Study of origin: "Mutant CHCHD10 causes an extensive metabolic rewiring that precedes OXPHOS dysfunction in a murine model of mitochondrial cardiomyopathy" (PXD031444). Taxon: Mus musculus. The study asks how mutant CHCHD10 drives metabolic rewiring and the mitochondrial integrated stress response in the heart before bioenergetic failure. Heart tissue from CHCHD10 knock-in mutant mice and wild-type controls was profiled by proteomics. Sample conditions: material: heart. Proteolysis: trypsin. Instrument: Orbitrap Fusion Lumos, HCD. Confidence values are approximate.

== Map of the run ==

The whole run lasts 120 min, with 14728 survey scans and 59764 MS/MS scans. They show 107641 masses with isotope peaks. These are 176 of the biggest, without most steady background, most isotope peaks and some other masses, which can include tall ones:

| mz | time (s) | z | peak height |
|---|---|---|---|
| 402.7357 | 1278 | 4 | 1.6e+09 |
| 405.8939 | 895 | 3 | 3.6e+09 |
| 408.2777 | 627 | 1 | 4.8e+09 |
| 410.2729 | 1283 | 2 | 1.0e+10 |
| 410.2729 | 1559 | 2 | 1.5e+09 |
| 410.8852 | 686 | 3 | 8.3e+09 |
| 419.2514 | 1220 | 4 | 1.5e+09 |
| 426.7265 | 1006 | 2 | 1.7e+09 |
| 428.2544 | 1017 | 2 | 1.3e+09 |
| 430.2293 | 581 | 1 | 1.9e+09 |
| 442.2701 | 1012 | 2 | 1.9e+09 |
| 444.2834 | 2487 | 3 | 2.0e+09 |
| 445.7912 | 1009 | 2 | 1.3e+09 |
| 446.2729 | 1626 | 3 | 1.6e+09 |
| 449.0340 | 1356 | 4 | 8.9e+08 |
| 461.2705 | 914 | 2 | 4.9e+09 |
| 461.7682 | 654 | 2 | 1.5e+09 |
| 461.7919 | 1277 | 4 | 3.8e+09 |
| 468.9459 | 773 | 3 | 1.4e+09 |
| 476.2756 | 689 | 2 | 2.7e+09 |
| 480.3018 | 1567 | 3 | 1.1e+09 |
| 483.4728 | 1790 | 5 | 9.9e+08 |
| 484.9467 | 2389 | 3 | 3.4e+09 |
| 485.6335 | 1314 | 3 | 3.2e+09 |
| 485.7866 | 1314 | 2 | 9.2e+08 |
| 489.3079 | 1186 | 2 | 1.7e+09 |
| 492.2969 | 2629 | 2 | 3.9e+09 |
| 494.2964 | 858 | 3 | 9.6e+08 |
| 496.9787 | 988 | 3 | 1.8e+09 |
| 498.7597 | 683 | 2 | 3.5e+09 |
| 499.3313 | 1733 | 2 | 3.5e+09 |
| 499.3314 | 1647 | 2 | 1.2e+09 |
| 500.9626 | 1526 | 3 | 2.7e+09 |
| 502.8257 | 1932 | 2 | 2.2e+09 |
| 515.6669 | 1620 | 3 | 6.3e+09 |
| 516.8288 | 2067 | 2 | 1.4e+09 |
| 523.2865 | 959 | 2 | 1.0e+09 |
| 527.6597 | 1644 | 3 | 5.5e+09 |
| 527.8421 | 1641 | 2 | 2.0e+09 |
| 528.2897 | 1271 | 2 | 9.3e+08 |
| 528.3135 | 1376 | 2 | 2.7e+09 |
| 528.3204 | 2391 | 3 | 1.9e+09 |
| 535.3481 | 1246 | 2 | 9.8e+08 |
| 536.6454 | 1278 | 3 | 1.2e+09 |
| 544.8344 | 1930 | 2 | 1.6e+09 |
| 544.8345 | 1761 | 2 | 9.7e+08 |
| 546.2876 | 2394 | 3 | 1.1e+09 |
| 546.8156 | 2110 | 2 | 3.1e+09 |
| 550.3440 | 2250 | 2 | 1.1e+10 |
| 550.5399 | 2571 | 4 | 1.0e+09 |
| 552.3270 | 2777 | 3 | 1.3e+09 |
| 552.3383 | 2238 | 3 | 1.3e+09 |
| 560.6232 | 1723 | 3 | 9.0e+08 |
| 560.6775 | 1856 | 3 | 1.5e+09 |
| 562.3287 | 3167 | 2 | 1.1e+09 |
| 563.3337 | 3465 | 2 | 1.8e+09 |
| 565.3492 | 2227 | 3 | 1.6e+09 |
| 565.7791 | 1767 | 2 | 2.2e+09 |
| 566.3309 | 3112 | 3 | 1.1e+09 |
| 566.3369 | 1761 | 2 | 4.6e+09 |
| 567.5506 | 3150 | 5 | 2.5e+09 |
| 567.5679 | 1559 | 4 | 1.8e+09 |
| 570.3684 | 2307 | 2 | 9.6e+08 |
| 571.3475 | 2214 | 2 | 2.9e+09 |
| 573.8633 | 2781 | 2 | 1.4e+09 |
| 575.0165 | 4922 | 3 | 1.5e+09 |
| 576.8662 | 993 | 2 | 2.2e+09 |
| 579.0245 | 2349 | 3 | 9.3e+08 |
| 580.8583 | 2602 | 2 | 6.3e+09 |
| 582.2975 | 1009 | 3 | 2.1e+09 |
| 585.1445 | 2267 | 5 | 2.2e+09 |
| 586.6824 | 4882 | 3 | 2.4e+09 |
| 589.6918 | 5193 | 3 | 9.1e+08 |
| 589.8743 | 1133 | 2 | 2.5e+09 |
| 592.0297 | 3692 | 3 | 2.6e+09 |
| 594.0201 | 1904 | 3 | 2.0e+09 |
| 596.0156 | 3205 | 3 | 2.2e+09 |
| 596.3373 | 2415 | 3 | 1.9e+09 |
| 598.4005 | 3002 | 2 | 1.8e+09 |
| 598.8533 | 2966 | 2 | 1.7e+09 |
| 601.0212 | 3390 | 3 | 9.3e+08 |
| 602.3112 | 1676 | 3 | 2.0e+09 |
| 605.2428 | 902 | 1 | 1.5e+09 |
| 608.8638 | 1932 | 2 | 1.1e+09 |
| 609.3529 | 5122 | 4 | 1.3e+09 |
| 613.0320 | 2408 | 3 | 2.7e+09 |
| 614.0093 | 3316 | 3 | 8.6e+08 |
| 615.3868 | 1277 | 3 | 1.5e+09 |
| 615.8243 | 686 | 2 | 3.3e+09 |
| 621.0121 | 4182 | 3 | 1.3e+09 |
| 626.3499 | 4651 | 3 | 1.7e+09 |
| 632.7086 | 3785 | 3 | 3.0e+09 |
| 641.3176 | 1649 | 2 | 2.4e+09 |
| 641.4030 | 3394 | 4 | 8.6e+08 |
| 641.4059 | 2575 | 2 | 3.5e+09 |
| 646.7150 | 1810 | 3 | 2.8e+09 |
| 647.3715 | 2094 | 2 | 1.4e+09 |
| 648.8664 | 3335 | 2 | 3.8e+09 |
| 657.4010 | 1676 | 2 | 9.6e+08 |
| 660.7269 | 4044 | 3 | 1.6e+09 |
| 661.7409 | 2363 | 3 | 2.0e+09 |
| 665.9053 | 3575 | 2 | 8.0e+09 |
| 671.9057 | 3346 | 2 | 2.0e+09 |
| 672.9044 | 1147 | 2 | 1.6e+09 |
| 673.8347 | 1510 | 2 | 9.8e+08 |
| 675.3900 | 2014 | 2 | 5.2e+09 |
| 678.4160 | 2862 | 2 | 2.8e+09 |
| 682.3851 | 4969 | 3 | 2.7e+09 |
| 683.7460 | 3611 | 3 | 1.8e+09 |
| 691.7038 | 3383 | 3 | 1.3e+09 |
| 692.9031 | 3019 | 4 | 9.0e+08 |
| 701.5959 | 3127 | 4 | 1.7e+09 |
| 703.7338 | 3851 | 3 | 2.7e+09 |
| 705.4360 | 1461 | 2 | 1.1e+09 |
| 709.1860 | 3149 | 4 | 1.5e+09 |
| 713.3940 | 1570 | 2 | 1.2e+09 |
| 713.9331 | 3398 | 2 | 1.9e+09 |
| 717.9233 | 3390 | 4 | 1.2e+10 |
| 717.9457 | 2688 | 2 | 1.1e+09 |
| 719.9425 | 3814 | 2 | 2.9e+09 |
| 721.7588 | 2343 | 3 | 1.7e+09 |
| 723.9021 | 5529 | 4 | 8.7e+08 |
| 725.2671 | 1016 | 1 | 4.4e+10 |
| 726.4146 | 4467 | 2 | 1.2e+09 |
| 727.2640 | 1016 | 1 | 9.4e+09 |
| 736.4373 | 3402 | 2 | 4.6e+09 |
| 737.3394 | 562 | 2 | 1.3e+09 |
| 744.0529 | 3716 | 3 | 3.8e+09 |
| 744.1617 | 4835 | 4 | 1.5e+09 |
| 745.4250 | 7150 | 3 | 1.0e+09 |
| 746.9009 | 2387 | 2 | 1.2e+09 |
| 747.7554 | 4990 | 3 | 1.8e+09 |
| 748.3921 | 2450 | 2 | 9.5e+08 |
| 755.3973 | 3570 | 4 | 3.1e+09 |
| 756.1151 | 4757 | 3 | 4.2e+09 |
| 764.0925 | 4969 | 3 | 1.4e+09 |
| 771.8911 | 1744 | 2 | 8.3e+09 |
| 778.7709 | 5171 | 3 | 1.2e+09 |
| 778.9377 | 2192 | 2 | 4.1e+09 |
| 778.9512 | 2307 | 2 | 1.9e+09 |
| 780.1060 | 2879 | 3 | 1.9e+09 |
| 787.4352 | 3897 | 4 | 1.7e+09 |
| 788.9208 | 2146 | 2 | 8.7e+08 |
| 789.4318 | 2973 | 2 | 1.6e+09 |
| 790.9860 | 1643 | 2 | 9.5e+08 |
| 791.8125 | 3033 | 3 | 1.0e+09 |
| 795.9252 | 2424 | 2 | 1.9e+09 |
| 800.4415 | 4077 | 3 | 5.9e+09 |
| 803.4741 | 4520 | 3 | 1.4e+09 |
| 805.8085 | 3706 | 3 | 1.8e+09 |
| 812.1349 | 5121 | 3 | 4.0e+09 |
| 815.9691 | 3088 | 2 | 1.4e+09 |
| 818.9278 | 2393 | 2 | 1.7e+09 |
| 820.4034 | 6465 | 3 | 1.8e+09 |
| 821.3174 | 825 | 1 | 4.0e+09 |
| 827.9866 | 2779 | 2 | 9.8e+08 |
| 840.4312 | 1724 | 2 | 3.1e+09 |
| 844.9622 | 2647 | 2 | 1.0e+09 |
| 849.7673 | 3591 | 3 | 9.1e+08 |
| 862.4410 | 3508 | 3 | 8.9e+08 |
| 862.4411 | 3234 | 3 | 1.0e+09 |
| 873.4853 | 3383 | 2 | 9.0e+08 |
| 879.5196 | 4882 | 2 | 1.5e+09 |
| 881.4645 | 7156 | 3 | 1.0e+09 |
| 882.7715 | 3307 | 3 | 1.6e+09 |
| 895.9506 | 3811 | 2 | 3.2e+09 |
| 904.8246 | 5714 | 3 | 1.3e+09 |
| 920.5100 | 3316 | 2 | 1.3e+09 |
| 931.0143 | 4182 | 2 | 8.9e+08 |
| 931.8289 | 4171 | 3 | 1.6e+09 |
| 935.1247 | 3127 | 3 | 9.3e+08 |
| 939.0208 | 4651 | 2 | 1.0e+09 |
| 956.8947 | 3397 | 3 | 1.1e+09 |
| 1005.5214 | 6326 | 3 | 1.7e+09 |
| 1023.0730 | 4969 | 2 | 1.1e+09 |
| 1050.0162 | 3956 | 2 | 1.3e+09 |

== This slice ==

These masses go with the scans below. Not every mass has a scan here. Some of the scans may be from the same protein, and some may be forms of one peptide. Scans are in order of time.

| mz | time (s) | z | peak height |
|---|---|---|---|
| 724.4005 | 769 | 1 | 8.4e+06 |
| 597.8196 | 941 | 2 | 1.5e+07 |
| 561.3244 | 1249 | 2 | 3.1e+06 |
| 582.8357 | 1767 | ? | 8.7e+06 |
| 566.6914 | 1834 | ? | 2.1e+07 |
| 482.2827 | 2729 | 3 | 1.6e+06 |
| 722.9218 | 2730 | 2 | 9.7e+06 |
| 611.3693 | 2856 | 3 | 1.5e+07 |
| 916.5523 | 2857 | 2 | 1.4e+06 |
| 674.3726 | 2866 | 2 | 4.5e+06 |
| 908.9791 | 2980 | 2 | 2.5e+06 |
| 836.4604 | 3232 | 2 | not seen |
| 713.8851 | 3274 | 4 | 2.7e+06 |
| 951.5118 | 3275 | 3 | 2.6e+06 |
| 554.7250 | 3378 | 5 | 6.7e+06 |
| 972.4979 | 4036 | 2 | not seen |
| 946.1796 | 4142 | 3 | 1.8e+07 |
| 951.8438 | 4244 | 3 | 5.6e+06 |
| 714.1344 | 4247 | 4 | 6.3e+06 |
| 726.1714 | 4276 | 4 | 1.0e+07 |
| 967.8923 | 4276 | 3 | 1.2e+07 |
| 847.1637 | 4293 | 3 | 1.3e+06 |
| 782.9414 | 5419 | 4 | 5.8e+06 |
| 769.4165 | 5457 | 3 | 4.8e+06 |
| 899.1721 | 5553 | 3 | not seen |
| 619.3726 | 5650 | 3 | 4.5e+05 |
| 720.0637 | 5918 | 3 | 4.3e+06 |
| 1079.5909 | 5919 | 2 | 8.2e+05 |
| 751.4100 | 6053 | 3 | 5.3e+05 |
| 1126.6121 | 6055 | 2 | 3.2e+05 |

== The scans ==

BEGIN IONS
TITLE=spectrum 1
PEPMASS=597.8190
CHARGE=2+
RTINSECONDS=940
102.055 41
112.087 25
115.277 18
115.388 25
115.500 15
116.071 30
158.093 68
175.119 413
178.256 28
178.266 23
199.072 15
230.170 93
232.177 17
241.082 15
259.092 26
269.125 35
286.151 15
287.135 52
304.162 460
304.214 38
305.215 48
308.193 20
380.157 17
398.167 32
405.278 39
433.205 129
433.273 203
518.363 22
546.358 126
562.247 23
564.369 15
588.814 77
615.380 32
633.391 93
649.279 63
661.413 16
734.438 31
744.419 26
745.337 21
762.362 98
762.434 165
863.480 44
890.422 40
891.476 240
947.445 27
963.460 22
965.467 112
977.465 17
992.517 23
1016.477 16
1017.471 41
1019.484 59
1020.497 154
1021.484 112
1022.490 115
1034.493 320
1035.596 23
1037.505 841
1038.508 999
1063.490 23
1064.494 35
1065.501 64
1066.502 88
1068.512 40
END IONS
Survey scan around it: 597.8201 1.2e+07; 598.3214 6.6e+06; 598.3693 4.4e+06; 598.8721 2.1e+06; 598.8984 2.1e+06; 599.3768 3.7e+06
Candidate sequences:
1. (+304.21)-QLSEEER (high, 99%)
From: ER membrane protein complex subunit 10 (Emc10, Q3TAS6) (or a close relative)
Assignments: 175.119 is y1, 304.162 is y2, 433.205 is y3, 562.247 is y4, 649.279 is y5, 762.362 is y6, 433.273 is b1, 546.358 is b2, 633.391 is b3, 762.434 is b4, 891.476 is b5, 158.093 is y1-17, 286.151 is y2-18, 287.135 is y2-17, 745.337 is y6-17, 615.380 is b3-18, 744.419 is b4-18, 405.278 is a1, 518.363 is a2, 734.438 is a4, 863.480 is a5, 588.814 is precursor-18^2, 241.082 is internal EE-18, 259.092 is internal EE, 102.055 is Imm-E, 112.087 is Imm-R-17, 305.215 is intact tag

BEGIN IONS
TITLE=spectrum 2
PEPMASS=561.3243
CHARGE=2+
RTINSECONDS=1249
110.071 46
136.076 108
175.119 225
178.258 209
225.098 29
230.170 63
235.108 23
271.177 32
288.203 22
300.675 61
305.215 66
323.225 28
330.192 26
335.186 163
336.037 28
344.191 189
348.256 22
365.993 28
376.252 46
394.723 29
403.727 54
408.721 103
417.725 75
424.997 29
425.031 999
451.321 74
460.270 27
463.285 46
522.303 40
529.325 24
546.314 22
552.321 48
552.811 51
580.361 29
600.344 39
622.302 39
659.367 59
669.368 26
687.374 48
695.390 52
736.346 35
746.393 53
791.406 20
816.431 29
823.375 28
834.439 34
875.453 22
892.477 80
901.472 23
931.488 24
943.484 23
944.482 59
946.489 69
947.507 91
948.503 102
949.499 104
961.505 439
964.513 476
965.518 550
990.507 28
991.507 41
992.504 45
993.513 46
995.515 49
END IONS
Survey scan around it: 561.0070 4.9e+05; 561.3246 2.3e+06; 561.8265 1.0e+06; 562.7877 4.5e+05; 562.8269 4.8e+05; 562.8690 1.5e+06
Candidate sequences:
1. (+304.21)-ASHSFLR (high, 99%)
From: Beta-soluble NSF attachment protein (Napb, P28663)
Assignments: 175.119 is y1, 288.203 is y2, 522.303 is y4, 659.367 is y5, 746.393 is y6, 376.252 is b1, 463.285 is b2, 600.344 is b3, 687.374 is b4, 344.191 is b4^2, 834.439 is b5, 417.725 is b5^2, 271.177 is y2-17, 669.368 is b4-18, 335.186 is b4-18^2, 816.431 is b5-18, 408.721 is b5-18^2, 348.256 is a1, 552.321 is precursor-18^2, 552.811 is precursor-17^2, 110.071 is Imm-H, 305.215 is intact tag
Further peaks fit a co-eluting peptide: (+304.21)-SDDNSYDEK(+304.21), 3+, precursor 560.95. Ions: 451.321 is y1, 580.361 is y2, 622.302 is b3, 695.390 is y3, 736.346 is b4, 823.375 is b5

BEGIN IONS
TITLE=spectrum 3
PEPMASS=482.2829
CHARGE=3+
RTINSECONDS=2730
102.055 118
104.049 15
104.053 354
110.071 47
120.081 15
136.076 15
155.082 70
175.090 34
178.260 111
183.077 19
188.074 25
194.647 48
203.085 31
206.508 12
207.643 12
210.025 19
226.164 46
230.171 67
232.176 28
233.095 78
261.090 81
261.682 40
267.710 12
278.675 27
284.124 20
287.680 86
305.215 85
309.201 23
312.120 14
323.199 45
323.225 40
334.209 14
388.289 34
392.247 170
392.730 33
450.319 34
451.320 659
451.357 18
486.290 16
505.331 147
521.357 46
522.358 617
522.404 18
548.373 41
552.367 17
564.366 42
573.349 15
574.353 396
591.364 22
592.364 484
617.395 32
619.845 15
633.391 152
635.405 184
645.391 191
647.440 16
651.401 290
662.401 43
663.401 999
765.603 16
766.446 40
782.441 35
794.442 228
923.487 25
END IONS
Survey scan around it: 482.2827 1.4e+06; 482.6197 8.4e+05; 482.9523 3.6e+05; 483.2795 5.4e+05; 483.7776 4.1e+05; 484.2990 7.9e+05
Candidate sequences:
1. (+304.21)-SLSAMEAK(+304.21) (high, 99%)
From: Alanine--tRNA ligase, cytoplasmic (Aars1, Q8BGQ7)
Assignments: 451.320 is y1, 226.164 is y1^2, 522.358 is y2, 261.682 is y2^2, 651.401 is y3, 782.441 is y4, 392.247 is b1, 505.331 is b2, 592.364 is b3, 663.401 is b4, 794.442 is b5, 923.487 is b6, 633.391 is y3-18, 574.353 is b3-18, 645.391 is b4-18, 564.366 is a3, 635.405 is a4, 766.446 is a5, 175.090 is internal AM-28, 203.085 is internal AM, 233.095 is internal ME-28, 261.090 is internal ME, 102.055 is Imm-E, 104.053 is Imm-M, 305.215 is intact tag

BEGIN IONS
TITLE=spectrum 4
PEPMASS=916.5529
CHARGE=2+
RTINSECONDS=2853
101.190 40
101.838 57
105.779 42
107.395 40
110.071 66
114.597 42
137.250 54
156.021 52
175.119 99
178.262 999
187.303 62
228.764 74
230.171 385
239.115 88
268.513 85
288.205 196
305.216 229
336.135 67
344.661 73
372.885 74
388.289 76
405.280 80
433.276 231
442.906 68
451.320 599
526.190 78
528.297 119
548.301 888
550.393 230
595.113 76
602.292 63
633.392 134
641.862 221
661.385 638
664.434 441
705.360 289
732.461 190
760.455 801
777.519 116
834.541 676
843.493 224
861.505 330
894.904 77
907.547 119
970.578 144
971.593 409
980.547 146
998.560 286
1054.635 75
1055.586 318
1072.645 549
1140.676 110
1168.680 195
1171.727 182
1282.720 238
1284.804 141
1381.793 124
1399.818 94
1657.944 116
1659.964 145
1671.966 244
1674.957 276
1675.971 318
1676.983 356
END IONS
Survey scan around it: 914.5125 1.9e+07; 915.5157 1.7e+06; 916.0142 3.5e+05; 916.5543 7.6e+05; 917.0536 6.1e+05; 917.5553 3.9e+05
Candidate sequences:
1. (+304.21)-QDLVTHGINVK(+304.21) (high, 99%)
From: Probable cysteine--tRNA ligase, mitochondrial (Cars2, Q8BYM8)
Assignments: 451.320 is y1, 550.393 is y2, 664.434 is y3, 777.519 is y4, 834.541 is y5, 971.593 is y6, 1072.645 is y7, 1171.727 is y8, 1284.804 is y9, 1399.818 is y10, 433.276 is b1, 548.301 is b2, 661.385 is b3, 760.455 is b4, 861.505 is b5, 998.560 is b6, 1055.586 is b7, 528.297 is b7^2, 1168.680 is b8, 1282.720 is b9, 641.862 is b9^2, 1381.793 is b10, 1054.635 is y7-18, 843.493 is b5-18, 980.547 is b6-18, 405.280 is a1, 633.392 is a3, 732.461 is a4, 1140.676 is a8, 907.547 is precursor-18^2, 239.115 is internal TH, 110.071 is Imm-H, 305.216 is intact tag

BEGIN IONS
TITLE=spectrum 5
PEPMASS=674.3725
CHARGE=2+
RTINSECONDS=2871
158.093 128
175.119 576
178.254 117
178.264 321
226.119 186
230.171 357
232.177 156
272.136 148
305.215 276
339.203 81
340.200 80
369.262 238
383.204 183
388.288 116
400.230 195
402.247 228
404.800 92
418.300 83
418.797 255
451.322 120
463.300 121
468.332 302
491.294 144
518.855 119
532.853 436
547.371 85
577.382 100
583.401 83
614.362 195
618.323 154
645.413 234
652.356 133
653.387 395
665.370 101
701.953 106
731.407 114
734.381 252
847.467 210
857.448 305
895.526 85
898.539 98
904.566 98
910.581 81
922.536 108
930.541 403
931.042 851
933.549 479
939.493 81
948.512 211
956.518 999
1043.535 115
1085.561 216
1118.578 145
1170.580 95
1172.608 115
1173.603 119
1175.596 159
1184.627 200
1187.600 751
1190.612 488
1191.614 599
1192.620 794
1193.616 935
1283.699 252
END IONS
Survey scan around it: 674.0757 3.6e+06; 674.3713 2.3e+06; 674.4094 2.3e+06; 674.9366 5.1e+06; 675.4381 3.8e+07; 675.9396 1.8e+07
Candidate sequences:
1. (+304.21)-WGGELTPAGR (high, 99%)
From: Inositol hexakisphosphate and diphosphoinositol-pentakisphosphate kinase 2 (Ppip5k2, Q6ZQB6)
Assignments: 175.119 is y1, 400.230 is y4, 614.362 is y6, 857.448 is y9, 491.294 is b1, 734.381 is b4, 847.467 is b5, 948.512 is b6, 158.093 is y1-17, 383.204 is y4-17, 463.300 is a1, 665.370 is precursor-18^2, 305.215 is intact tag

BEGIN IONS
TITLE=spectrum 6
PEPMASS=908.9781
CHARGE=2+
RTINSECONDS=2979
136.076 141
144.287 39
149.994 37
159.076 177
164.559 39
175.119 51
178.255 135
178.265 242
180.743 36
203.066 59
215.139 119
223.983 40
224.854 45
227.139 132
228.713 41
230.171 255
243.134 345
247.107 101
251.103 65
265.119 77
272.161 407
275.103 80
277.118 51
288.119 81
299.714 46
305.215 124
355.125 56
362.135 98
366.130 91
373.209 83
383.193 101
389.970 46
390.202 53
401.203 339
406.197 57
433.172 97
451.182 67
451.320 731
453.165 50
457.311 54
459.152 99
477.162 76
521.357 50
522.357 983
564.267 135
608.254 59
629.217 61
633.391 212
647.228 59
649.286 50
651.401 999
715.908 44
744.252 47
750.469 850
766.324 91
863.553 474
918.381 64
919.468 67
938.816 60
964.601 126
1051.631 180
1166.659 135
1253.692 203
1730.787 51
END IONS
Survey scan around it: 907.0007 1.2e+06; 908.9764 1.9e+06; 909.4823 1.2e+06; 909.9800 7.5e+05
Candidate sequences:
1. SAIEYSDSTLVEAK(+304.21) (high, 99%)
From: Probable cysteine--tRNA ligase, mitochondrial (Cars2, Q8BYM8)
Assignments: 451.320 is y1, 522.357 is y2, 651.401 is y3, 750.469 is y4, 863.553 is y5, 964.601 is y6, 1051.631 is y7, 1166.659 is y8, 1253.692 is y9, 159.076 is b2, 272.161 is b3, 401.203 is b4, 564.267 is b5, 766.324 is b7, 633.391 is y3-18, 383.193 is b4-18, 373.209 is a4, 203.066 is internal SD, 215.139 is internal TL, 243.134 is internal IE, 251.103 is internal YS, 366.130 is internal YSD, 406.197 is internal IEY, 453.165 is internal YSDS, 136.076 is Imm-Y, 305.215 is intact tag

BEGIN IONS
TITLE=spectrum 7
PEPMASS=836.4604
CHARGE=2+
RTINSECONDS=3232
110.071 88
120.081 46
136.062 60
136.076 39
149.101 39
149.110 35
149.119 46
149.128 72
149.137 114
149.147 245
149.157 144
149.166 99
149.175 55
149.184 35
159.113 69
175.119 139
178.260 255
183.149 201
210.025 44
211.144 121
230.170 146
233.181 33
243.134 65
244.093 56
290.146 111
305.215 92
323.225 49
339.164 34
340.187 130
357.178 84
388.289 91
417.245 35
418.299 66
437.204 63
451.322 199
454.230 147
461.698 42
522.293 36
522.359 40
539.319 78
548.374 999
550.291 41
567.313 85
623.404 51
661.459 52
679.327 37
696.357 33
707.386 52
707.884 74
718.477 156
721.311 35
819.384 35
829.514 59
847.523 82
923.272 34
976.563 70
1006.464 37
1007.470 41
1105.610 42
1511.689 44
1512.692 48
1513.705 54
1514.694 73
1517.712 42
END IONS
Candidate sequences:
1. PLENLEEEGLPK(+304.21) (high, 99%)
From: 26S proteasome non-ATPase regulatory subunit 6 (Psmd6, Q99JI4)
Assignments: 451.322 is y1, 548.374 is y2, 661.459 is y3, 718.477 is y4, 847.523 is y5, 976.563 is y6, 1105.610 is y7, 211.144 is b2, 340.187 is b3, 454.230 is b4, 567.313 is b5, 696.357 is b6, 829.514 is y5-18, 437.204 is b4-17, 550.291 is b5-17, 679.327 is b6-17, 183.149 is a2, 539.319 is a5, 243.134 is internal LE, 244.093 is internal EN, 339.164 is internal LEN-18, 357.178 is internal LEN, 305.215 is intact tag

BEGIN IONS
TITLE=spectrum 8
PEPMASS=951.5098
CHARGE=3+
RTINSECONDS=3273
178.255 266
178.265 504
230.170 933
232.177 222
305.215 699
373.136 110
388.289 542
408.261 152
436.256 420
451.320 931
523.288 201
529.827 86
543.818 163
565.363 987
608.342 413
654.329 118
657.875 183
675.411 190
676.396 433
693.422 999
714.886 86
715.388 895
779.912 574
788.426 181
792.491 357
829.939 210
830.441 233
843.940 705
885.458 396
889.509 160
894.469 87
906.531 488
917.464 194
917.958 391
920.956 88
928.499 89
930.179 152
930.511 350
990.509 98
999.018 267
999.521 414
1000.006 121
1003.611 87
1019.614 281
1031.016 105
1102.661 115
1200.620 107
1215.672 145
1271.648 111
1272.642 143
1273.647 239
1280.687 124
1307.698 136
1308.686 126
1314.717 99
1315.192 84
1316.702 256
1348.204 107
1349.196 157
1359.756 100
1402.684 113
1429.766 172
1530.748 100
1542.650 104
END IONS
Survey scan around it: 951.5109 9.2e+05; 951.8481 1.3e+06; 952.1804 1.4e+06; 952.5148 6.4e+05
Candidate sequences:
1. (+304.21)-MSMK(+304.21)EVDEQM(+15.99)LNVQNK(+304.21) (high, 99%)
From: Tubulin beta-4B chain (Tubb4b, P68372) (or a close relative)
Assignments: 451.320 is y1, 565.363 is y2, 693.422 is y3, 792.491 is y4, 906.531 is y5, 1019.614 is y6, 436.256 is b1, 523.288 is b2, 654.329 is b3, 543.818 is b4^2, 1215.672 is b5, 608.342 is b5^2, 657.875 is b6^2, 1429.766 is b7, 715.388 is b7^2, 779.912 is b8^2, 843.940 is b9^2, 917.464 is b10^2, 1031.016 is b12^2, 675.411 is y3-18, 676.396 is y3-17, 889.509 is y5-17, 1102.661 is y7-64, 1359.756 is y9-64, 1200.620 is y15-17^2, 408.261 is a1, 930.179 is precursor-64^3, 373.136 is internal DEQ, 305.215 is intact tag, 917.958 is b10^2 13C, 930.511 is precursor-64^3 13C

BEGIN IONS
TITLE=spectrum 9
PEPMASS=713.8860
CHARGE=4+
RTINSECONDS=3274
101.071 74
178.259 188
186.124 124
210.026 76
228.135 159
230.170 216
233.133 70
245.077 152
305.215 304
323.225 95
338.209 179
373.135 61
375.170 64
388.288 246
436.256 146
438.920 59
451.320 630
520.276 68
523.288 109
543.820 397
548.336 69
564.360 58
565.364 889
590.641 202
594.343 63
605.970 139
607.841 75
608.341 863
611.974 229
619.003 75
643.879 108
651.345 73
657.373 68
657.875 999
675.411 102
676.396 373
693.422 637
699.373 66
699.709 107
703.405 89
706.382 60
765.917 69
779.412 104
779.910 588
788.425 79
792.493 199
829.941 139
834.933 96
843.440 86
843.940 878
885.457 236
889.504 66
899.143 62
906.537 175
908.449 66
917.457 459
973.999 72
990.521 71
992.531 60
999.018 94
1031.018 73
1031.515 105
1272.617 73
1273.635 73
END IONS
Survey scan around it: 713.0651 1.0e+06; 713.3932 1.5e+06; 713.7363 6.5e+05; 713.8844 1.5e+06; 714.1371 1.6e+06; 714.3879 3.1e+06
The same neutral mass as scan 8, in a different charge state and at about the same time. Recurring here: that scan's b9^2, b10^2, b12^2, y1, y2, y3, y4 and y5.
Candidate sequences:
1. (+304.21)-MSMK(+304.21)EVDEQM(+15.99)LNVQNK(+304.21) (high, 99%)
From: Tubulin beta-4B chain (Tubb4b, P68372) (or a close relative)
Assignments: 451.320 is y1, 565.364 is y2, 693.422 is y3, 792.493 is y4, 906.537 is y5, 436.256 is b1, 523.288 is b2, 543.820 is b4^2, 608.341 is b5^2, 657.875 is b6^2, 779.910 is b8^2, 843.940 is b9^2, 917.457 is b10^2, 973.999 is b11^2, 1031.018 is b12^2, 548.336 is y2-17, 675.411 is y3-18, 676.396 is y3-17, 889.504 is y5-17, 706.382 is b7-18^2, 834.933 is b9-18^2, 908.449 is b10-18^2, 228.135 is internal LN, 245.077 is internal DE, 373.135 is internal DEQ, 375.170 is internal M(+15.99)LN, 101.071 is Imm-Q, 305.215 is intact tag, 1031.515 is b12^2 13C

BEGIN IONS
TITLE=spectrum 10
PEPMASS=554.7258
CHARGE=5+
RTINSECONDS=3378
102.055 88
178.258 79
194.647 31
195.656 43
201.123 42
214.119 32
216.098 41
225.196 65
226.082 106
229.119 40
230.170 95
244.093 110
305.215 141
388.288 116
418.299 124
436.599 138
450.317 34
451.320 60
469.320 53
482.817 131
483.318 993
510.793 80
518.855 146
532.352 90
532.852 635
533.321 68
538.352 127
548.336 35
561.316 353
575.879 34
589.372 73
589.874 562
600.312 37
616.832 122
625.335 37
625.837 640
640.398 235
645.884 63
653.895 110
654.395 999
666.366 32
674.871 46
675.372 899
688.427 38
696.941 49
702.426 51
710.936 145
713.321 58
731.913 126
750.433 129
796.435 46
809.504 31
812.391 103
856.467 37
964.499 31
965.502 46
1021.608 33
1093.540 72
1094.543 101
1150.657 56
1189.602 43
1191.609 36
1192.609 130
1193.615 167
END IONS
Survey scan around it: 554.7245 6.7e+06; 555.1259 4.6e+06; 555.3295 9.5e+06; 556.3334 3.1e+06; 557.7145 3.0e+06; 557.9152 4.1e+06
Candidate sequences:
1. (+304.21)-IDK(+304.21)VNEIVETNRPDSK(+304.21) (high, 99%)
From: 26S proteasome non-ATPase regulatory subunit 6 (Psmd6, Q99JI4)
Assignments: 451.320 is y1, 538.352 is y2, 750.433 is y4, 510.793 is y6^2, 561.316 is y7^2, 625.837 is y8^2, 675.372 is y9^2, 731.913 is y10^2, 796.435 is y11^2, 418.299 is b1, 533.321 is b2, 483.318 is b3^2, 532.852 is b4^2, 589.874 is b5^2, 654.395 is b6^2, 710.936 is b7^2, 616.832 is y8-18^2, 666.366 is y9-18^2, 645.884 is b6-17^2, 702.426 is b7-17^2, 201.123 is internal VE-28, 214.119 is internal VN, 216.098 is internal TN, 226.082 is internal NE-18, 229.119 is internal VE, 244.093 is internal NE, 548.336 is internal DK(+304.21), 102.055 is Imm-E, 305.215 is intact tag

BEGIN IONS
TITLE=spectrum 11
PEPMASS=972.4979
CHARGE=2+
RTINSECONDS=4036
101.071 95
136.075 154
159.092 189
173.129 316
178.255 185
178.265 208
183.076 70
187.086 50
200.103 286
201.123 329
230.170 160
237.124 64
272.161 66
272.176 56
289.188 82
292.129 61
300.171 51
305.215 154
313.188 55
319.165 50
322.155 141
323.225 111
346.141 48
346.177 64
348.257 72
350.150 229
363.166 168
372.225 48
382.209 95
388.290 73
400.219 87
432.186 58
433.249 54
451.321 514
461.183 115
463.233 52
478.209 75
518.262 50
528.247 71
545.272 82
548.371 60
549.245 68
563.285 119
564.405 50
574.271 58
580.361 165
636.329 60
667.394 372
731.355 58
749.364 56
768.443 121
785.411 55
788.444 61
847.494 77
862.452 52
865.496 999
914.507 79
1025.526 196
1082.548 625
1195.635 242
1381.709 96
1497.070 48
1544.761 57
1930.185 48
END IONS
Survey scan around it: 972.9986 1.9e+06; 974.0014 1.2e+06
Candidate sequences:
1. SIAQYWLGC(+57.02)PTSEK(+304.21) (high, 99%)
From: Vitronectin (Vtn, P29788)
Assignments: 451.321 is y1, 580.361 is y2, 667.394 is y3, 768.443 is y4, 865.496 is y5, 1025.526 is y6, 1082.548 is y7, 1195.635 is y8, 1381.709 is y9, 1544.761 is y10, 201.123 is b2, 272.161 is b3, 400.219 is b4, 563.285 is b5, 749.364 is b6, 862.452 is b7, 847.494 is y5-18, 382.209 is b4-18, 545.272 is b5-18, 731.355 is b6-18, 173.129 is a2, 372.225 is a4, 200.103 is internal AQ, 272.176 is internal WL-28, 292.129 is internal QY, 300.171 is internal WL, 313.188 is internal IAQ, 322.155 is internal YW-28, 350.150 is internal YW, 363.166 is internal AQY, 463.233 is internal YWL, 478.209 is internal QYW, 549.245 is internal AQYW, 101.071 is Imm-Q, 136.075 is Imm-Y, 159.092 is Imm-W, 305.215 is intact tag

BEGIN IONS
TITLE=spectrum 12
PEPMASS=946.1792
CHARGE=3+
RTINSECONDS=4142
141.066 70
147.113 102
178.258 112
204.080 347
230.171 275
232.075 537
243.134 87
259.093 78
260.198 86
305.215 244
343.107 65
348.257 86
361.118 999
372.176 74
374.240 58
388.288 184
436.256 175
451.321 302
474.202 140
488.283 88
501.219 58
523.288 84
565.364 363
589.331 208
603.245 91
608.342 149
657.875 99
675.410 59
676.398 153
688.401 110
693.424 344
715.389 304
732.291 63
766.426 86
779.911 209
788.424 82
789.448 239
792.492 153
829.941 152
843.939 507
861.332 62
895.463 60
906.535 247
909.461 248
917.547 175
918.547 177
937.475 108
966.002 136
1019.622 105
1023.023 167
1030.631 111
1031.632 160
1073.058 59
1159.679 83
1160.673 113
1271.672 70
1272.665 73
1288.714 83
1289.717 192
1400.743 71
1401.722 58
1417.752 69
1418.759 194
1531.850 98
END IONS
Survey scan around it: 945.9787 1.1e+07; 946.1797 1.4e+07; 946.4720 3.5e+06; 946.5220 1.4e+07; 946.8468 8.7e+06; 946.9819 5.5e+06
Relative to scan 8, the neutral mass is about 15.99 Da lighter. Shared peaks include that scan's b8^2, b9^2, y1, y2, y3, y4, y5 and y6. Shifted by that mass, divided by the ion's charge: scan 8's b10^2 to 909.461, b12^2 to 1023.023.
Candidate sequences:
1. (+304.21)-MSMK(+304.21)EVDEQMLNVQNK(+304.21) (high, 99%)
From: Tubulin beta-4B chain (Tubb4b, P68372) (or a close relative)
Assignments: 451.321 is y1, 565.364 is y2, 693.424 is y3, 792.492 is y4, 906.535 is y5, 1019.622 is y6, 436.256 is b1, 523.288 is b2, 608.342 is b5^2, 657.875 is b6^2, 715.389 is b7^2, 779.911 is b8^2, 843.939 is b9^2, 909.461 is b10^2, 966.002 is b11^2, 1023.023 is b12^2, 675.410 is y3-18, 676.398 is y3-17, 1418.759 is precursor^2, 305.215 is intact tag

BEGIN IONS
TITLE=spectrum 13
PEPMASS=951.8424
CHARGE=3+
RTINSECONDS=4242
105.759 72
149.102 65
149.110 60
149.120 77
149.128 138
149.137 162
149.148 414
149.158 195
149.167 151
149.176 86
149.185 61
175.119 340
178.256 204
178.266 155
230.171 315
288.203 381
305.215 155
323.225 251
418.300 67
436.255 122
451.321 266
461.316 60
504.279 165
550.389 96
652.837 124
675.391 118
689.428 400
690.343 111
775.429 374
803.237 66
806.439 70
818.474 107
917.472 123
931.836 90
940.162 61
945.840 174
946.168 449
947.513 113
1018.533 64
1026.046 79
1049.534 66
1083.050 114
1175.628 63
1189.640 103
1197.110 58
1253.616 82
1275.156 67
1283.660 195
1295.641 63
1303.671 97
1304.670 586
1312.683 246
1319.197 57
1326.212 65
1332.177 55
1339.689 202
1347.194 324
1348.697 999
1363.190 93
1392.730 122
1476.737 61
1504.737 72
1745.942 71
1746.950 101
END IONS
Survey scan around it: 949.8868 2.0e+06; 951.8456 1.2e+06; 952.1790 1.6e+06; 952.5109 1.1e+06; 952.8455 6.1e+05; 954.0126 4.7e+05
Candidate sequences:
1. (+304.21)-RLDEELEDAEK(+304.21)NLGESEIR (high, 99%)
From: 26S proteasome non-ATPase regulatory subunit 6 (Psmd6, Q99JI4)
Assignments: 175.119 is y1, 288.203 is y2, 504.279 is y4, 690.343 is y6, 917.472 is y8, 675.391 is y9^2, 775.429 is y11^2, 1018.533 is y15^2, 1083.050 is y16^2, 1197.110 is y18^2, 461.316 is b1, 689.428 is b3, 818.474 is b4, 947.513 is b5, 1189.640 is b7, 1304.670 is b8, 652.837 is b8^2, 1504.737 is b10, 1026.046 is b12^2, 1175.628 is b15^2, 1283.660 is b17^2, 1275.156 is b17-17^2, 945.840 is precursor-18^3, 946.168 is precursor-17^3, 305.215 is intact tag

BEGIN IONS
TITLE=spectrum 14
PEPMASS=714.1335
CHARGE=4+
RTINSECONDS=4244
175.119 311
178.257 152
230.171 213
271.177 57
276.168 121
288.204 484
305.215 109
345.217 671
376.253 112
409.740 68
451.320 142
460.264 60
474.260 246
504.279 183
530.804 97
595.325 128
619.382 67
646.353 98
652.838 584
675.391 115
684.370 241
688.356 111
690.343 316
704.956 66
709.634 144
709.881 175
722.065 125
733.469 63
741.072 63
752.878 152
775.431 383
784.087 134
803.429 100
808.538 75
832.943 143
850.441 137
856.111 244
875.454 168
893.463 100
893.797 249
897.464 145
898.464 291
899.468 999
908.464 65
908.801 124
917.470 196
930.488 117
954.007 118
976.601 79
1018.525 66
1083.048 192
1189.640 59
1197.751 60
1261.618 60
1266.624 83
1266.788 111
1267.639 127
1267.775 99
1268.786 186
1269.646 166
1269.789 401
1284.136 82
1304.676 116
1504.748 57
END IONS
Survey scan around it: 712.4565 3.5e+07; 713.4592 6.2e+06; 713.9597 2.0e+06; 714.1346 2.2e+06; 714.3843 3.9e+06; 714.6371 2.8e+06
The same neutral mass as scan 13, in a different charge state and at about the same time. The peaks in common include that scan's y2, y4, y6, y8, y9^2, y11^2, y15^2 and y16^2.
Candidate sequences:
1. (+304.21)-RLDEELEDAEK(+304.21)NLGESEIR (high, 99%)
From: 26S proteasome non-ATPase regulatory subunit 6 (Psmd6, Q99JI4)
Assignments: 175.119 is y1, 288.204 is y2, 504.279 is y4, 690.343 is y6, 803.429 is y7, 917.470 is y8, 675.391 is y9^2, 775.431 is y11^2, 832.943 is y12^2, 897.464 is y13^2, 954.007 is y14^2, 1018.525 is y15^2, 1083.048 is y16^2, 345.217 is b3^2, 409.740 is b4^2, 474.260 is b5^2, 530.804 is b6^2, 1189.640 is b7, 595.325 is b7^2, 1304.676 is b8, 652.838 is b8^2, 688.356 is b9^2, 1504.748 is b10, 752.878 is b10^2, 646.353 is b11^3, 684.370 is b12^3, 722.065 is b13^3, 741.072 is b14^3, 784.087 is b15^3, 856.111 is b17^3, 893.797 is b18^3, 271.177 is y2-17, 899.468 is y8-18, 930.488 is b5-17, 709.634 is precursor-18^4, 709.881 is precursor-17^4, 305.215 is intact tag

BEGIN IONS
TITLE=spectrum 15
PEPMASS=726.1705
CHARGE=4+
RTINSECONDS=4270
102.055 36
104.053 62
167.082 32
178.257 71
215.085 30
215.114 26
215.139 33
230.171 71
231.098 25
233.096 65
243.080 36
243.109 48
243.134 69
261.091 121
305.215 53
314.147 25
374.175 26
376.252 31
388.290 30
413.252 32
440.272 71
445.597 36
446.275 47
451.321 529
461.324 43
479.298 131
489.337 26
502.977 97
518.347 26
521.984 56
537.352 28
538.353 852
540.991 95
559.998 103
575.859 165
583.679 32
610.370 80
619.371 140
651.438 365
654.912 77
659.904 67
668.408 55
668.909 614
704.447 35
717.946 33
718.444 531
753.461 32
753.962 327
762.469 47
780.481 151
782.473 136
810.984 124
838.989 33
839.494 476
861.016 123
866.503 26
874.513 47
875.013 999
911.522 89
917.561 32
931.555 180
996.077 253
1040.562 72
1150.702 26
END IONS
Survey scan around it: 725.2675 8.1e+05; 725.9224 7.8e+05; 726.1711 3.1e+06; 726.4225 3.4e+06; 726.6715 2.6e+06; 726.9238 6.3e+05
Candidate sequences:
1. (+304.21)-AIK(+304.21)NDSVVAGGGAIEMELSK(+304.21) (high, 99%)
From: T-complex protein 1 subunit eta (Cct7, P80313)
Assignments: 451.321 is y1, 538.353 is y2, 651.438 is y3, 780.481 is y4, 911.522 is y5, 1040.562 is y6, 376.252 is b1, 489.337 is b2, 461.324 is b3^2, 518.347 is b4^2, 1150.702 is b5, 575.859 is b5^2, 619.371 is b6^2, 668.909 is b7^2, 718.444 is b8^2, 753.962 is b9^2, 782.473 is b10^2, 810.984 is b11^2, 839.494 is b12^2, 875.013 is b13^2, 931.555 is b14^2, 996.077 is b15^2, 762.469 is y4-18, 610.370 is b6-18^2, 659.904 is b7-18^2, 866.503 is b13-17^2, 215.139 is internal IE-28, 233.096 is internal EM-28, 243.080 is internal EM-18, 243.109 is internal AGGG, 243.134 is internal IE, 261.091 is internal EM, 374.175 is internal IEM, 102.055 is Imm-E, 104.053 is Imm-M, 305.215 is intact tag

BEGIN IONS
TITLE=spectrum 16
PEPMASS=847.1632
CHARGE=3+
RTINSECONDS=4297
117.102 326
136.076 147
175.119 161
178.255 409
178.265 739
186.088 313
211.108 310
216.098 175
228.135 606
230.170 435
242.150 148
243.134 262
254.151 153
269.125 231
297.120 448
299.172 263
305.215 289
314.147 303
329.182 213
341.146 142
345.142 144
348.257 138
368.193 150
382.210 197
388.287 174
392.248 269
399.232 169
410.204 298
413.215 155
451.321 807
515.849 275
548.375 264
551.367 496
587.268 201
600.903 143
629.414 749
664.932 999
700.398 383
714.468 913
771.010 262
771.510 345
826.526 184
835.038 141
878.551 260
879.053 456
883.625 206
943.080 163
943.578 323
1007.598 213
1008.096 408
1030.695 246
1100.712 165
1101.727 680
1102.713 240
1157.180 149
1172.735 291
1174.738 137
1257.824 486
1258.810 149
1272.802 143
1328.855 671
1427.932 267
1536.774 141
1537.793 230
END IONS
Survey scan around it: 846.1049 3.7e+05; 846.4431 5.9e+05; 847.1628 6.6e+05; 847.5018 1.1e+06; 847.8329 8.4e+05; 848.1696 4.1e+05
Candidate sequences:
1. VQGGALEESQLVAGVAFK(+304.21)K(+304.21) (high, 99%)
From: T-complex protein 1 subunit eta (Cct7, P80313)
Assignments: 451.321 is y1, 883.625 is y2, 1030.695 is y3, 515.849 is y3^2, 1101.727 is y4, 551.367 is y4^2, 600.903 is y5^2, 1257.824 is y6, 629.414 is y6^2, 1328.855 is y7, 664.932 is y7^2, 1427.932 is y8, 714.468 is y8^2, 771.010 is y9^2, 835.038 is y10^2, 878.551 is y11^2, 943.080 is y12^2, 1007.598 is y13^2, 228.135 is b2, 413.215 is b5, 826.526 is y10-17^2, 211.108 is b2-17, 186.088 is internal QG, 216.098 is internal SQ, 242.150 is internal QL, 243.134 is internal LE, 299.172 is internal GGAL, 314.147 is internal QGGA, 329.182 is internal SQL, 345.142 is internal ESQ, 305.215 is intact tag, 771.510 is y9^2 13C, 879.053 is y11^2 13C, 943.578 is y12^2 13C, 1008.096 is y13^2 13C

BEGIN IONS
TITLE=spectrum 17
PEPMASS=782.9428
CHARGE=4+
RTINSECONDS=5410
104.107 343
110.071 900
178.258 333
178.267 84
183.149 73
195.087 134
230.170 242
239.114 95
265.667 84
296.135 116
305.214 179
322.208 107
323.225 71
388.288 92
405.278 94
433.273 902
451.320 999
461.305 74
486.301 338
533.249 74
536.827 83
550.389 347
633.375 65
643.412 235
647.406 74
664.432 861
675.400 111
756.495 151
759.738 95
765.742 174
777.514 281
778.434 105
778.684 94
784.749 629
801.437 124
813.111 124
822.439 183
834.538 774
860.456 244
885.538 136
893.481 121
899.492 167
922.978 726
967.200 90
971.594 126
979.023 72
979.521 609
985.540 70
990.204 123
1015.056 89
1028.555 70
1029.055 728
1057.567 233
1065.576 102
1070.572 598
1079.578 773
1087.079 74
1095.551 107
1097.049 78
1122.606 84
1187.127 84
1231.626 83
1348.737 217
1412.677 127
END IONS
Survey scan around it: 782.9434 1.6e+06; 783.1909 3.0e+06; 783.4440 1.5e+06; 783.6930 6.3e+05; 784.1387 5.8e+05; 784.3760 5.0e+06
Relative to scan 4, this peptide measures about 1296.65 Da heavier. Shared peaks include that scan's b1, y1, y2, y3, y4, y5 and y6.
Candidate sequences:
1. (+304.21)-QPLLEAC(+57.02)DTLRQDLVTHGINVK(+304.21) (high, 99%)
From: Probable cysteine--tRNA ligase, mitochondrial (Cars2, Q8BYM8)
Assignments: 451.320 is y1, 550.389 is y2, 664.432 is y3, 777.514 is y4, 834.538 is y5, 971.594 is y6, 486.301 is y6^2, 536.827 is y7^2, 633.375 is y14^3, 1087.079 is y16^2, 1122.606 is y17^2, 1187.127 is y18^2, 1348.737 is y21^2, 899.492 is y21^3, 433.273 is b1, 643.412 is b3, 756.495 is b4, 885.538 is b5, 1231.626 is b8, 801.437 is b11^2, 922.978 is b13^2, 979.521 is b14^2, 1029.055 is b15^2, 1079.578 is b16^2, 765.742 is b17^3, 784.749 is b18^3, 822.439 is b19^3, 860.456 is b20^3, 893.481 is b21^3, 647.406 is y3-17, 1070.572 is b16-18^2, 405.278 is a1, 778.434 is precursor-18^4, 778.684 is precursor-17^4, 195.087 is internal HG, 239.114 is internal TH, 296.135 is internal THG, 110.071 is Imm-H, 305.214 is intact tag

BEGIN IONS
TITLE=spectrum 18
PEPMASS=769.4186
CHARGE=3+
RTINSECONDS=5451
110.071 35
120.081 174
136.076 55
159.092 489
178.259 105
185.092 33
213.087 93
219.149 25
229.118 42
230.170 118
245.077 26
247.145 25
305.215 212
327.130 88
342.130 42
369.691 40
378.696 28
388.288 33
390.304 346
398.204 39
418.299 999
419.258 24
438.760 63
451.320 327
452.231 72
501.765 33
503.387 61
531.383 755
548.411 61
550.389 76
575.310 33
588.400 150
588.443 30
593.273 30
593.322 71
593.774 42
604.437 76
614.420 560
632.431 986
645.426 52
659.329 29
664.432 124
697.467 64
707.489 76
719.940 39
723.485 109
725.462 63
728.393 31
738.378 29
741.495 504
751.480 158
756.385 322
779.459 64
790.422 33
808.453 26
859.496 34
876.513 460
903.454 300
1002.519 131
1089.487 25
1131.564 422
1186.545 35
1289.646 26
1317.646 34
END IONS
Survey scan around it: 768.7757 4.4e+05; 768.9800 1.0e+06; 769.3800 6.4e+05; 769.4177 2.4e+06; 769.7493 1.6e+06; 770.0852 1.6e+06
Candidate sequences:
1. (+304.21)-NSSYFVEWIPN(+0.98)NVK(+304.21) (high, 98%)
From: Tubulin beta-4B chain (Tubb4b, P68372) (or a close relative)
Assignments: 451.320 is y1, 550.389 is y2, 664.432 is y3, 779.459 is y4, 876.513 is y5, 438.760 is y5^2, 419.258 is b1, 593.322 is b3, 756.385 is b4, 903.454 is b5, 1002.519 is b6, 1131.564 is b7, 1317.646 is b8, 575.310 is b3-18, 738.378 is b4-18, 728.393 is a4, 1289.646 is a8, 327.130 is internal PN(+0.98)N, 120.081 is Imm-F, 136.076 is Imm-Y, 159.092 is Imm-W, 305.215 is intact tag

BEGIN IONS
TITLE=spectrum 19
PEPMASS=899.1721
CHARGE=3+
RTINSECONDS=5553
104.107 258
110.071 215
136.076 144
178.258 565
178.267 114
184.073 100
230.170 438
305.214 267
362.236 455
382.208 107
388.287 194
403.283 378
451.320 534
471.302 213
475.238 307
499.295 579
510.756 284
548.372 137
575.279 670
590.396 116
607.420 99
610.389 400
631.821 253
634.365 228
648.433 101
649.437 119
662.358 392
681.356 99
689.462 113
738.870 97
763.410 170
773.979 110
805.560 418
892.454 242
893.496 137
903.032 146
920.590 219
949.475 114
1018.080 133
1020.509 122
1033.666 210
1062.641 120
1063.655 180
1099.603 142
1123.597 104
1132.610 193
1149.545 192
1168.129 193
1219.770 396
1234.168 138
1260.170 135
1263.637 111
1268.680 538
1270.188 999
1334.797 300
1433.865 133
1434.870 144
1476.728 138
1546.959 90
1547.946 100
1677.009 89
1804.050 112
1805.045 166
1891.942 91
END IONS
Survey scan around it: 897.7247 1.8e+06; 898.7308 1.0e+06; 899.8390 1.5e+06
Candidate sequences:
1. (+304.21)-GHYTEGAELVDSVLDVVRK(+304.21) (high, 99%)
From: Tubulin beta-4B chain (Tubb4b, P68372) (or a close relative)
Assignments: 451.320 is y1, 607.420 is y2, 805.560 is y4, 403.283 is y4^2, 920.590 is y5, 1033.666 is y6, 1219.770 is y8, 610.389 is y8^2, 1334.797 is y9, 1433.865 is y10, 1546.959 is y11, 773.979 is y11^2, 1804.050 is y14, 362.236 is b1, 499.295 is b2, 662.358 is b3, 763.410 is b4, 382.208 is b4^2, 892.454 is b5, 949.475 is b6, 475.238 is b6^2, 1020.509 is b7, 510.756 is b7^2, 1149.545 is b8, 575.279 is b8^2, 631.821 is b9^2, 681.356 is b10^2, 1476.728 is b11, 738.870 is b11^2, 590.396 is y2-17, 689.462 is y3-17, 471.302 is a2, 634.365 is a3, 893.496 is precursor-17^3, 110.071 is Imm-H, 136.076 is Imm-Y, 305.214 is intact tag, 1434.870 is y10 13C, 1805.045 is y14 13C

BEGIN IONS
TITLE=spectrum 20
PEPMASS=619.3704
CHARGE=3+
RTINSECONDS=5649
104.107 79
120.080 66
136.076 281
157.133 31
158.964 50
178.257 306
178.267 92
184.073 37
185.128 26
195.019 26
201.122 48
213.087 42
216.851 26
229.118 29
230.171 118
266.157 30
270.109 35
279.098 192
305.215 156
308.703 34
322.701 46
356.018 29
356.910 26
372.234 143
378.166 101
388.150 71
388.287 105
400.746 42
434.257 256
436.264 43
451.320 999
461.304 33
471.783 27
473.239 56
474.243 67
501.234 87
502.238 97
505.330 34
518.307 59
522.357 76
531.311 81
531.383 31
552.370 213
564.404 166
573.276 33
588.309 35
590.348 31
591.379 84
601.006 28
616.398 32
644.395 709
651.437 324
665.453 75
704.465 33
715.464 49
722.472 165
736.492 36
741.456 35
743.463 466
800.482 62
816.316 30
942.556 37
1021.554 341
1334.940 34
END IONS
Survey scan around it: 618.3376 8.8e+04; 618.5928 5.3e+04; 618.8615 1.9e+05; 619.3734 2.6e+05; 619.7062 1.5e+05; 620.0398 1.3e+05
Candidate sequences:
1. (+304.21)-EPLVYDLASLK(+304.21) (fairly high, 90%)
From: E3 ubiquitin-protein ligase RNF25 (Rnf25, Q9QZR0)
Assignments: 451.320 is y1, 564.404 is y2, 651.437 is y3, 722.472 is y4, 434.257 is b1, 531.311 is b2, 644.395 is b3, 743.463 is b4, 1021.554 is b6, 704.465 is y4-18, 616.398 is a3, 715.464 is a4, 157.133 is internal LA-28, 185.128 is internal LA, 201.122 is internal SL, 229.118 is internal DL, 279.098 is internal YD, 378.166 is internal VYD, 136.076 is Imm-Y, 305.215 is intact tag

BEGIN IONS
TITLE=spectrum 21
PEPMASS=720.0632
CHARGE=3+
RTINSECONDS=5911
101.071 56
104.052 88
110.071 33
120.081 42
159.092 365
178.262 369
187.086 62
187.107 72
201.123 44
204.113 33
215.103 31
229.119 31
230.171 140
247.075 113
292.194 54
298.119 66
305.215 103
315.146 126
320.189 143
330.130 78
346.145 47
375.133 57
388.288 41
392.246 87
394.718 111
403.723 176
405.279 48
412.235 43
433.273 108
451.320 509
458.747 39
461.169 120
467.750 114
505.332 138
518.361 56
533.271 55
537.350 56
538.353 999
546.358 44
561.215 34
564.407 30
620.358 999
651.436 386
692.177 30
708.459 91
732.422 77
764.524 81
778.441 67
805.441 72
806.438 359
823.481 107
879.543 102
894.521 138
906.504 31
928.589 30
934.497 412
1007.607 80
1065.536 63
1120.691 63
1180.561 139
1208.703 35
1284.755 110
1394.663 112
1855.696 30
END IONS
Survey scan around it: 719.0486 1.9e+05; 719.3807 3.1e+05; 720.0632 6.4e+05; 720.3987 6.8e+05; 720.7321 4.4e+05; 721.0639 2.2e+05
Candidate sequences:
1. (+304.21)-SLDWQMDVDLLSK(+304.21) (high, 99%)
From: 26S proteasome non-ATPase regulatory subunit 6 (Psmd6, Q99JI4)
Assignments: 451.320 is y1, 538.353 is y2, 651.436 is y3, 764.524 is y4, 879.543 is y5, 392.246 is b1, 505.332 is b2, 620.358 is b3, 806.438 is b4, 934.497 is b5, 1065.536 is b6, 1180.561 is b7, 1394.663 is b9, 778.441 is a4, 906.504 is a5, 187.107 is internal DV-28, 201.123 is internal LS, 215.103 is internal DV, 229.119 is internal LD, 247.075 is internal MD, 315.146 is internal WQ, 330.130 is internal DVD, 346.145 is internal MDV, 375.133 is internal QMD, 461.169 is internal MDVD, 561.215 is internal DWQM, 101.071 is Imm-Q, 104.052 is Imm-M, 159.092 is Imm-W, 305.215 is intact tag

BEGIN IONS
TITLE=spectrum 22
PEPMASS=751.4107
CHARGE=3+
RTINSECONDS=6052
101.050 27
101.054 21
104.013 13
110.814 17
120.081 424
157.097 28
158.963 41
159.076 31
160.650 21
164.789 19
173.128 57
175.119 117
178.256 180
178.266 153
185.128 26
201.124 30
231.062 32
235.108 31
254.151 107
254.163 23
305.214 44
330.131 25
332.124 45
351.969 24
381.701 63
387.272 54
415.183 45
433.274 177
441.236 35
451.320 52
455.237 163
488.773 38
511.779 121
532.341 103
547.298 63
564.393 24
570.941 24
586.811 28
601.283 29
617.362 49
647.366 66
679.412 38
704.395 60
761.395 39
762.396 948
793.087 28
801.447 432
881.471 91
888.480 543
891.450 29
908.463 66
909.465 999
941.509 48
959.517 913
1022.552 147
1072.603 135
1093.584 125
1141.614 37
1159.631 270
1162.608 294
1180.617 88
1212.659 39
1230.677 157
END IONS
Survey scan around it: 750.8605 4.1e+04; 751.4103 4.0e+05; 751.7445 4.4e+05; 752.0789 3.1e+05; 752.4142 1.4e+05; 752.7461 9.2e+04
Candidate sequences:
1. (+304.21)-QVDDFLASIASPSTEVLR (high, 99%)
From: Inositol hexakisphosphate and diphosphoinositol-pentakisphosphate kinase 2 (Ppip5k2, Q6ZQB6)
Assignments: 175.119 is y1, 387.272 is y3, 617.362 is y5, 704.395 is y6, 801.447 is y7, 888.480 is y8, 959.517 is y9, 1072.603 is y10, 1159.631 is y11, 1230.677 is y12, 433.274 is b1, 532.341 is b2, 647.366 is b3, 762.396 is b4, 909.465 is b5, 1022.552 is b6, 1093.584 is b7, 1180.617 is b8, 941.509 is y9-18, 1141.614 is y11-18, 1212.659 is y12-18, 891.450 is b5-18, 1162.608 is b8-18, 881.471 is a5, 159.076 is internal AS, 173.128 is internal SI-28, 185.128 is internal LA, 201.124 is internal SI, 231.062 is internal DD, 330.131 is internal VDD, 415.183 is internal PSTE, 120.081 is Imm-F, 305.214 is intact tag

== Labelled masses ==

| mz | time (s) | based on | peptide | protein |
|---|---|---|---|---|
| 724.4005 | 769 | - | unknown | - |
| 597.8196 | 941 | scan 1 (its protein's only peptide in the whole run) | (+304.21)-QLSEEER | Emc10 (or a close relative) (rests on one peptide) |
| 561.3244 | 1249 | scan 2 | (+304.21)-ASHSFLR | Napb |
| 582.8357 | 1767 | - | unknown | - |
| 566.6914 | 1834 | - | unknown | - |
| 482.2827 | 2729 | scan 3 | (+304.21)-SLSAMEAK(+304.21) | Aars1 |
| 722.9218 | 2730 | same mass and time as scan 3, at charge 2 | (+304.21)-SLSAMEAK(+304.21) | Aars1 |
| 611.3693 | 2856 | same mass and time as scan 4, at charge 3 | (+304.21)-QDLVTHGINVK(+304.21) | Cars2 |
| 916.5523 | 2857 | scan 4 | (+304.21)-QDLVTHGINVK(+304.21) | Cars2 |
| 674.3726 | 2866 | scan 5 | (+304.21)-WGGELTPAGR | Ppip5k2 |
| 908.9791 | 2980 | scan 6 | SAIEYSDSTLVEAK(+304.21) | Cars2 |
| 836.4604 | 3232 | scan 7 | PLENLEEEGLPK(+304.21) | Psmd6 |
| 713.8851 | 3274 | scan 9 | (+304.21)-MSMK(+304.21)EVDEQM(+15.99)LNVQNK(+304.21) | Tubb4b (or a close relative) |
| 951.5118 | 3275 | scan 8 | (+304.21)-MSMK(+304.21)EVDEQM(+15.99)LNVQNK(+304.21) | Tubb4b (or a close relative) |
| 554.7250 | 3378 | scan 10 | (+304.21)-IDK(+304.21)VNEIVETNRPDSK(+304.21) | Psmd6 |
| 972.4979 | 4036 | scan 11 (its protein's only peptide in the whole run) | SIAQYWLGC(+57.02)PTSEK(+304.21) | Vtn (rests on one peptide) |
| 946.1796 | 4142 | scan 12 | (+304.21)-MSMK(+304.21)EVDEQMLNVQNK(+304.21) | Tubb4b (or a close relative) |
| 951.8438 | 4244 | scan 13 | (+304.21)-RLDEELEDAEK(+304.21)NLGESEIR | Psmd6 |
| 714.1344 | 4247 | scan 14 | (+304.21)-RLDEELEDAEK(+304.21)NLGESEIR | Psmd6 |
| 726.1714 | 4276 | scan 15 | (+304.21)-AIK(+304.21)NDSVVAGGGAIEMELSK(+304.21) | Cct7 |
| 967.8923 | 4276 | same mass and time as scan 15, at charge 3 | (+304.21)-AIK(+304.21)NDSVVAGGGAIEMELSK(+304.21) | Cct7 |
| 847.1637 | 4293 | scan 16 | VQGGALEESQLVAGVAFK(+304.21)K(+304.21) | Cct7 |
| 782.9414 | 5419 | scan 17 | (+304.21)-QPLLEAC(+57.02)DTLRQDLVTHGINVK(+304.21) | Cars2 |
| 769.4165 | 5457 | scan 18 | (+304.21)-NSSYFVEWIPN(+0.98)NVK(+304.21) | Tubb4b (or a close relative) |
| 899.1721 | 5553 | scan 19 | (+304.21)-GHYTEGAELVDSVLDVVRK(+304.21) | Tubb4b (or a close relative) |
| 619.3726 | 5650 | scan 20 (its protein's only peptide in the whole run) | (+304.21)-EPLVYDLASLK(+304.21) | Rnf25 (rests on one peptide) |
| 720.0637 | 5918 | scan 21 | (+304.21)-SLDWQMDVDLLSK(+304.21) | Psmd6 |
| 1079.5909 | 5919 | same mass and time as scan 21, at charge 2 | (+304.21)-SLDWQMDVDLLSK(+304.21) | Psmd6 |
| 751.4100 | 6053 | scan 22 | (+304.21)-QVDDFLASIASPSTEVLR | Ppip5k2 |
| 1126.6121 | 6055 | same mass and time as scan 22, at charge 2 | (+304.21)-QVDDFLASIASPSTEVLR | Ppip5k2 |

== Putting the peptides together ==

- Scans 4, 6 and 17: 3 peptides of Probable cysteine--tRNA ligase, mitochondrial (Cars2, Q8BYM8). These scans cover residues 336-349 and 505-526 of its 551 residues.
- Scans 5 and 22: 2 peptides of Inositol hexakisphosphate and diphosphoinositol-pentakisphosphate kinase 2 (Ppip5k2, Q6ZQB6). These scans cover residues 517-526 and 1028-1045 of its 1129 residues.
- Scans 7, 10, 13, 14 and 21: 4 peptides of 26S proteasome non-ATPase regulatory subunit 6 (Psmd6, Q99JI4). These scans cover residues 2-13, 60-72, 83-101 and 347-362 of its 389 residues.
- Scans 8, 9, 12, 18 and 19: 3 peptides of Tubulin beta-4B chain (Tubb4b, P68372). These scans cover residues 104-122 and 321-350 of its 445 residues. Each could also come from a close relative.
- Scans 15 and 16: 2 peptides of T-complex protein 1 subunit eta (Cct7, P80313). These scans cover residues 200-218 and 399-418 of its 544 residues.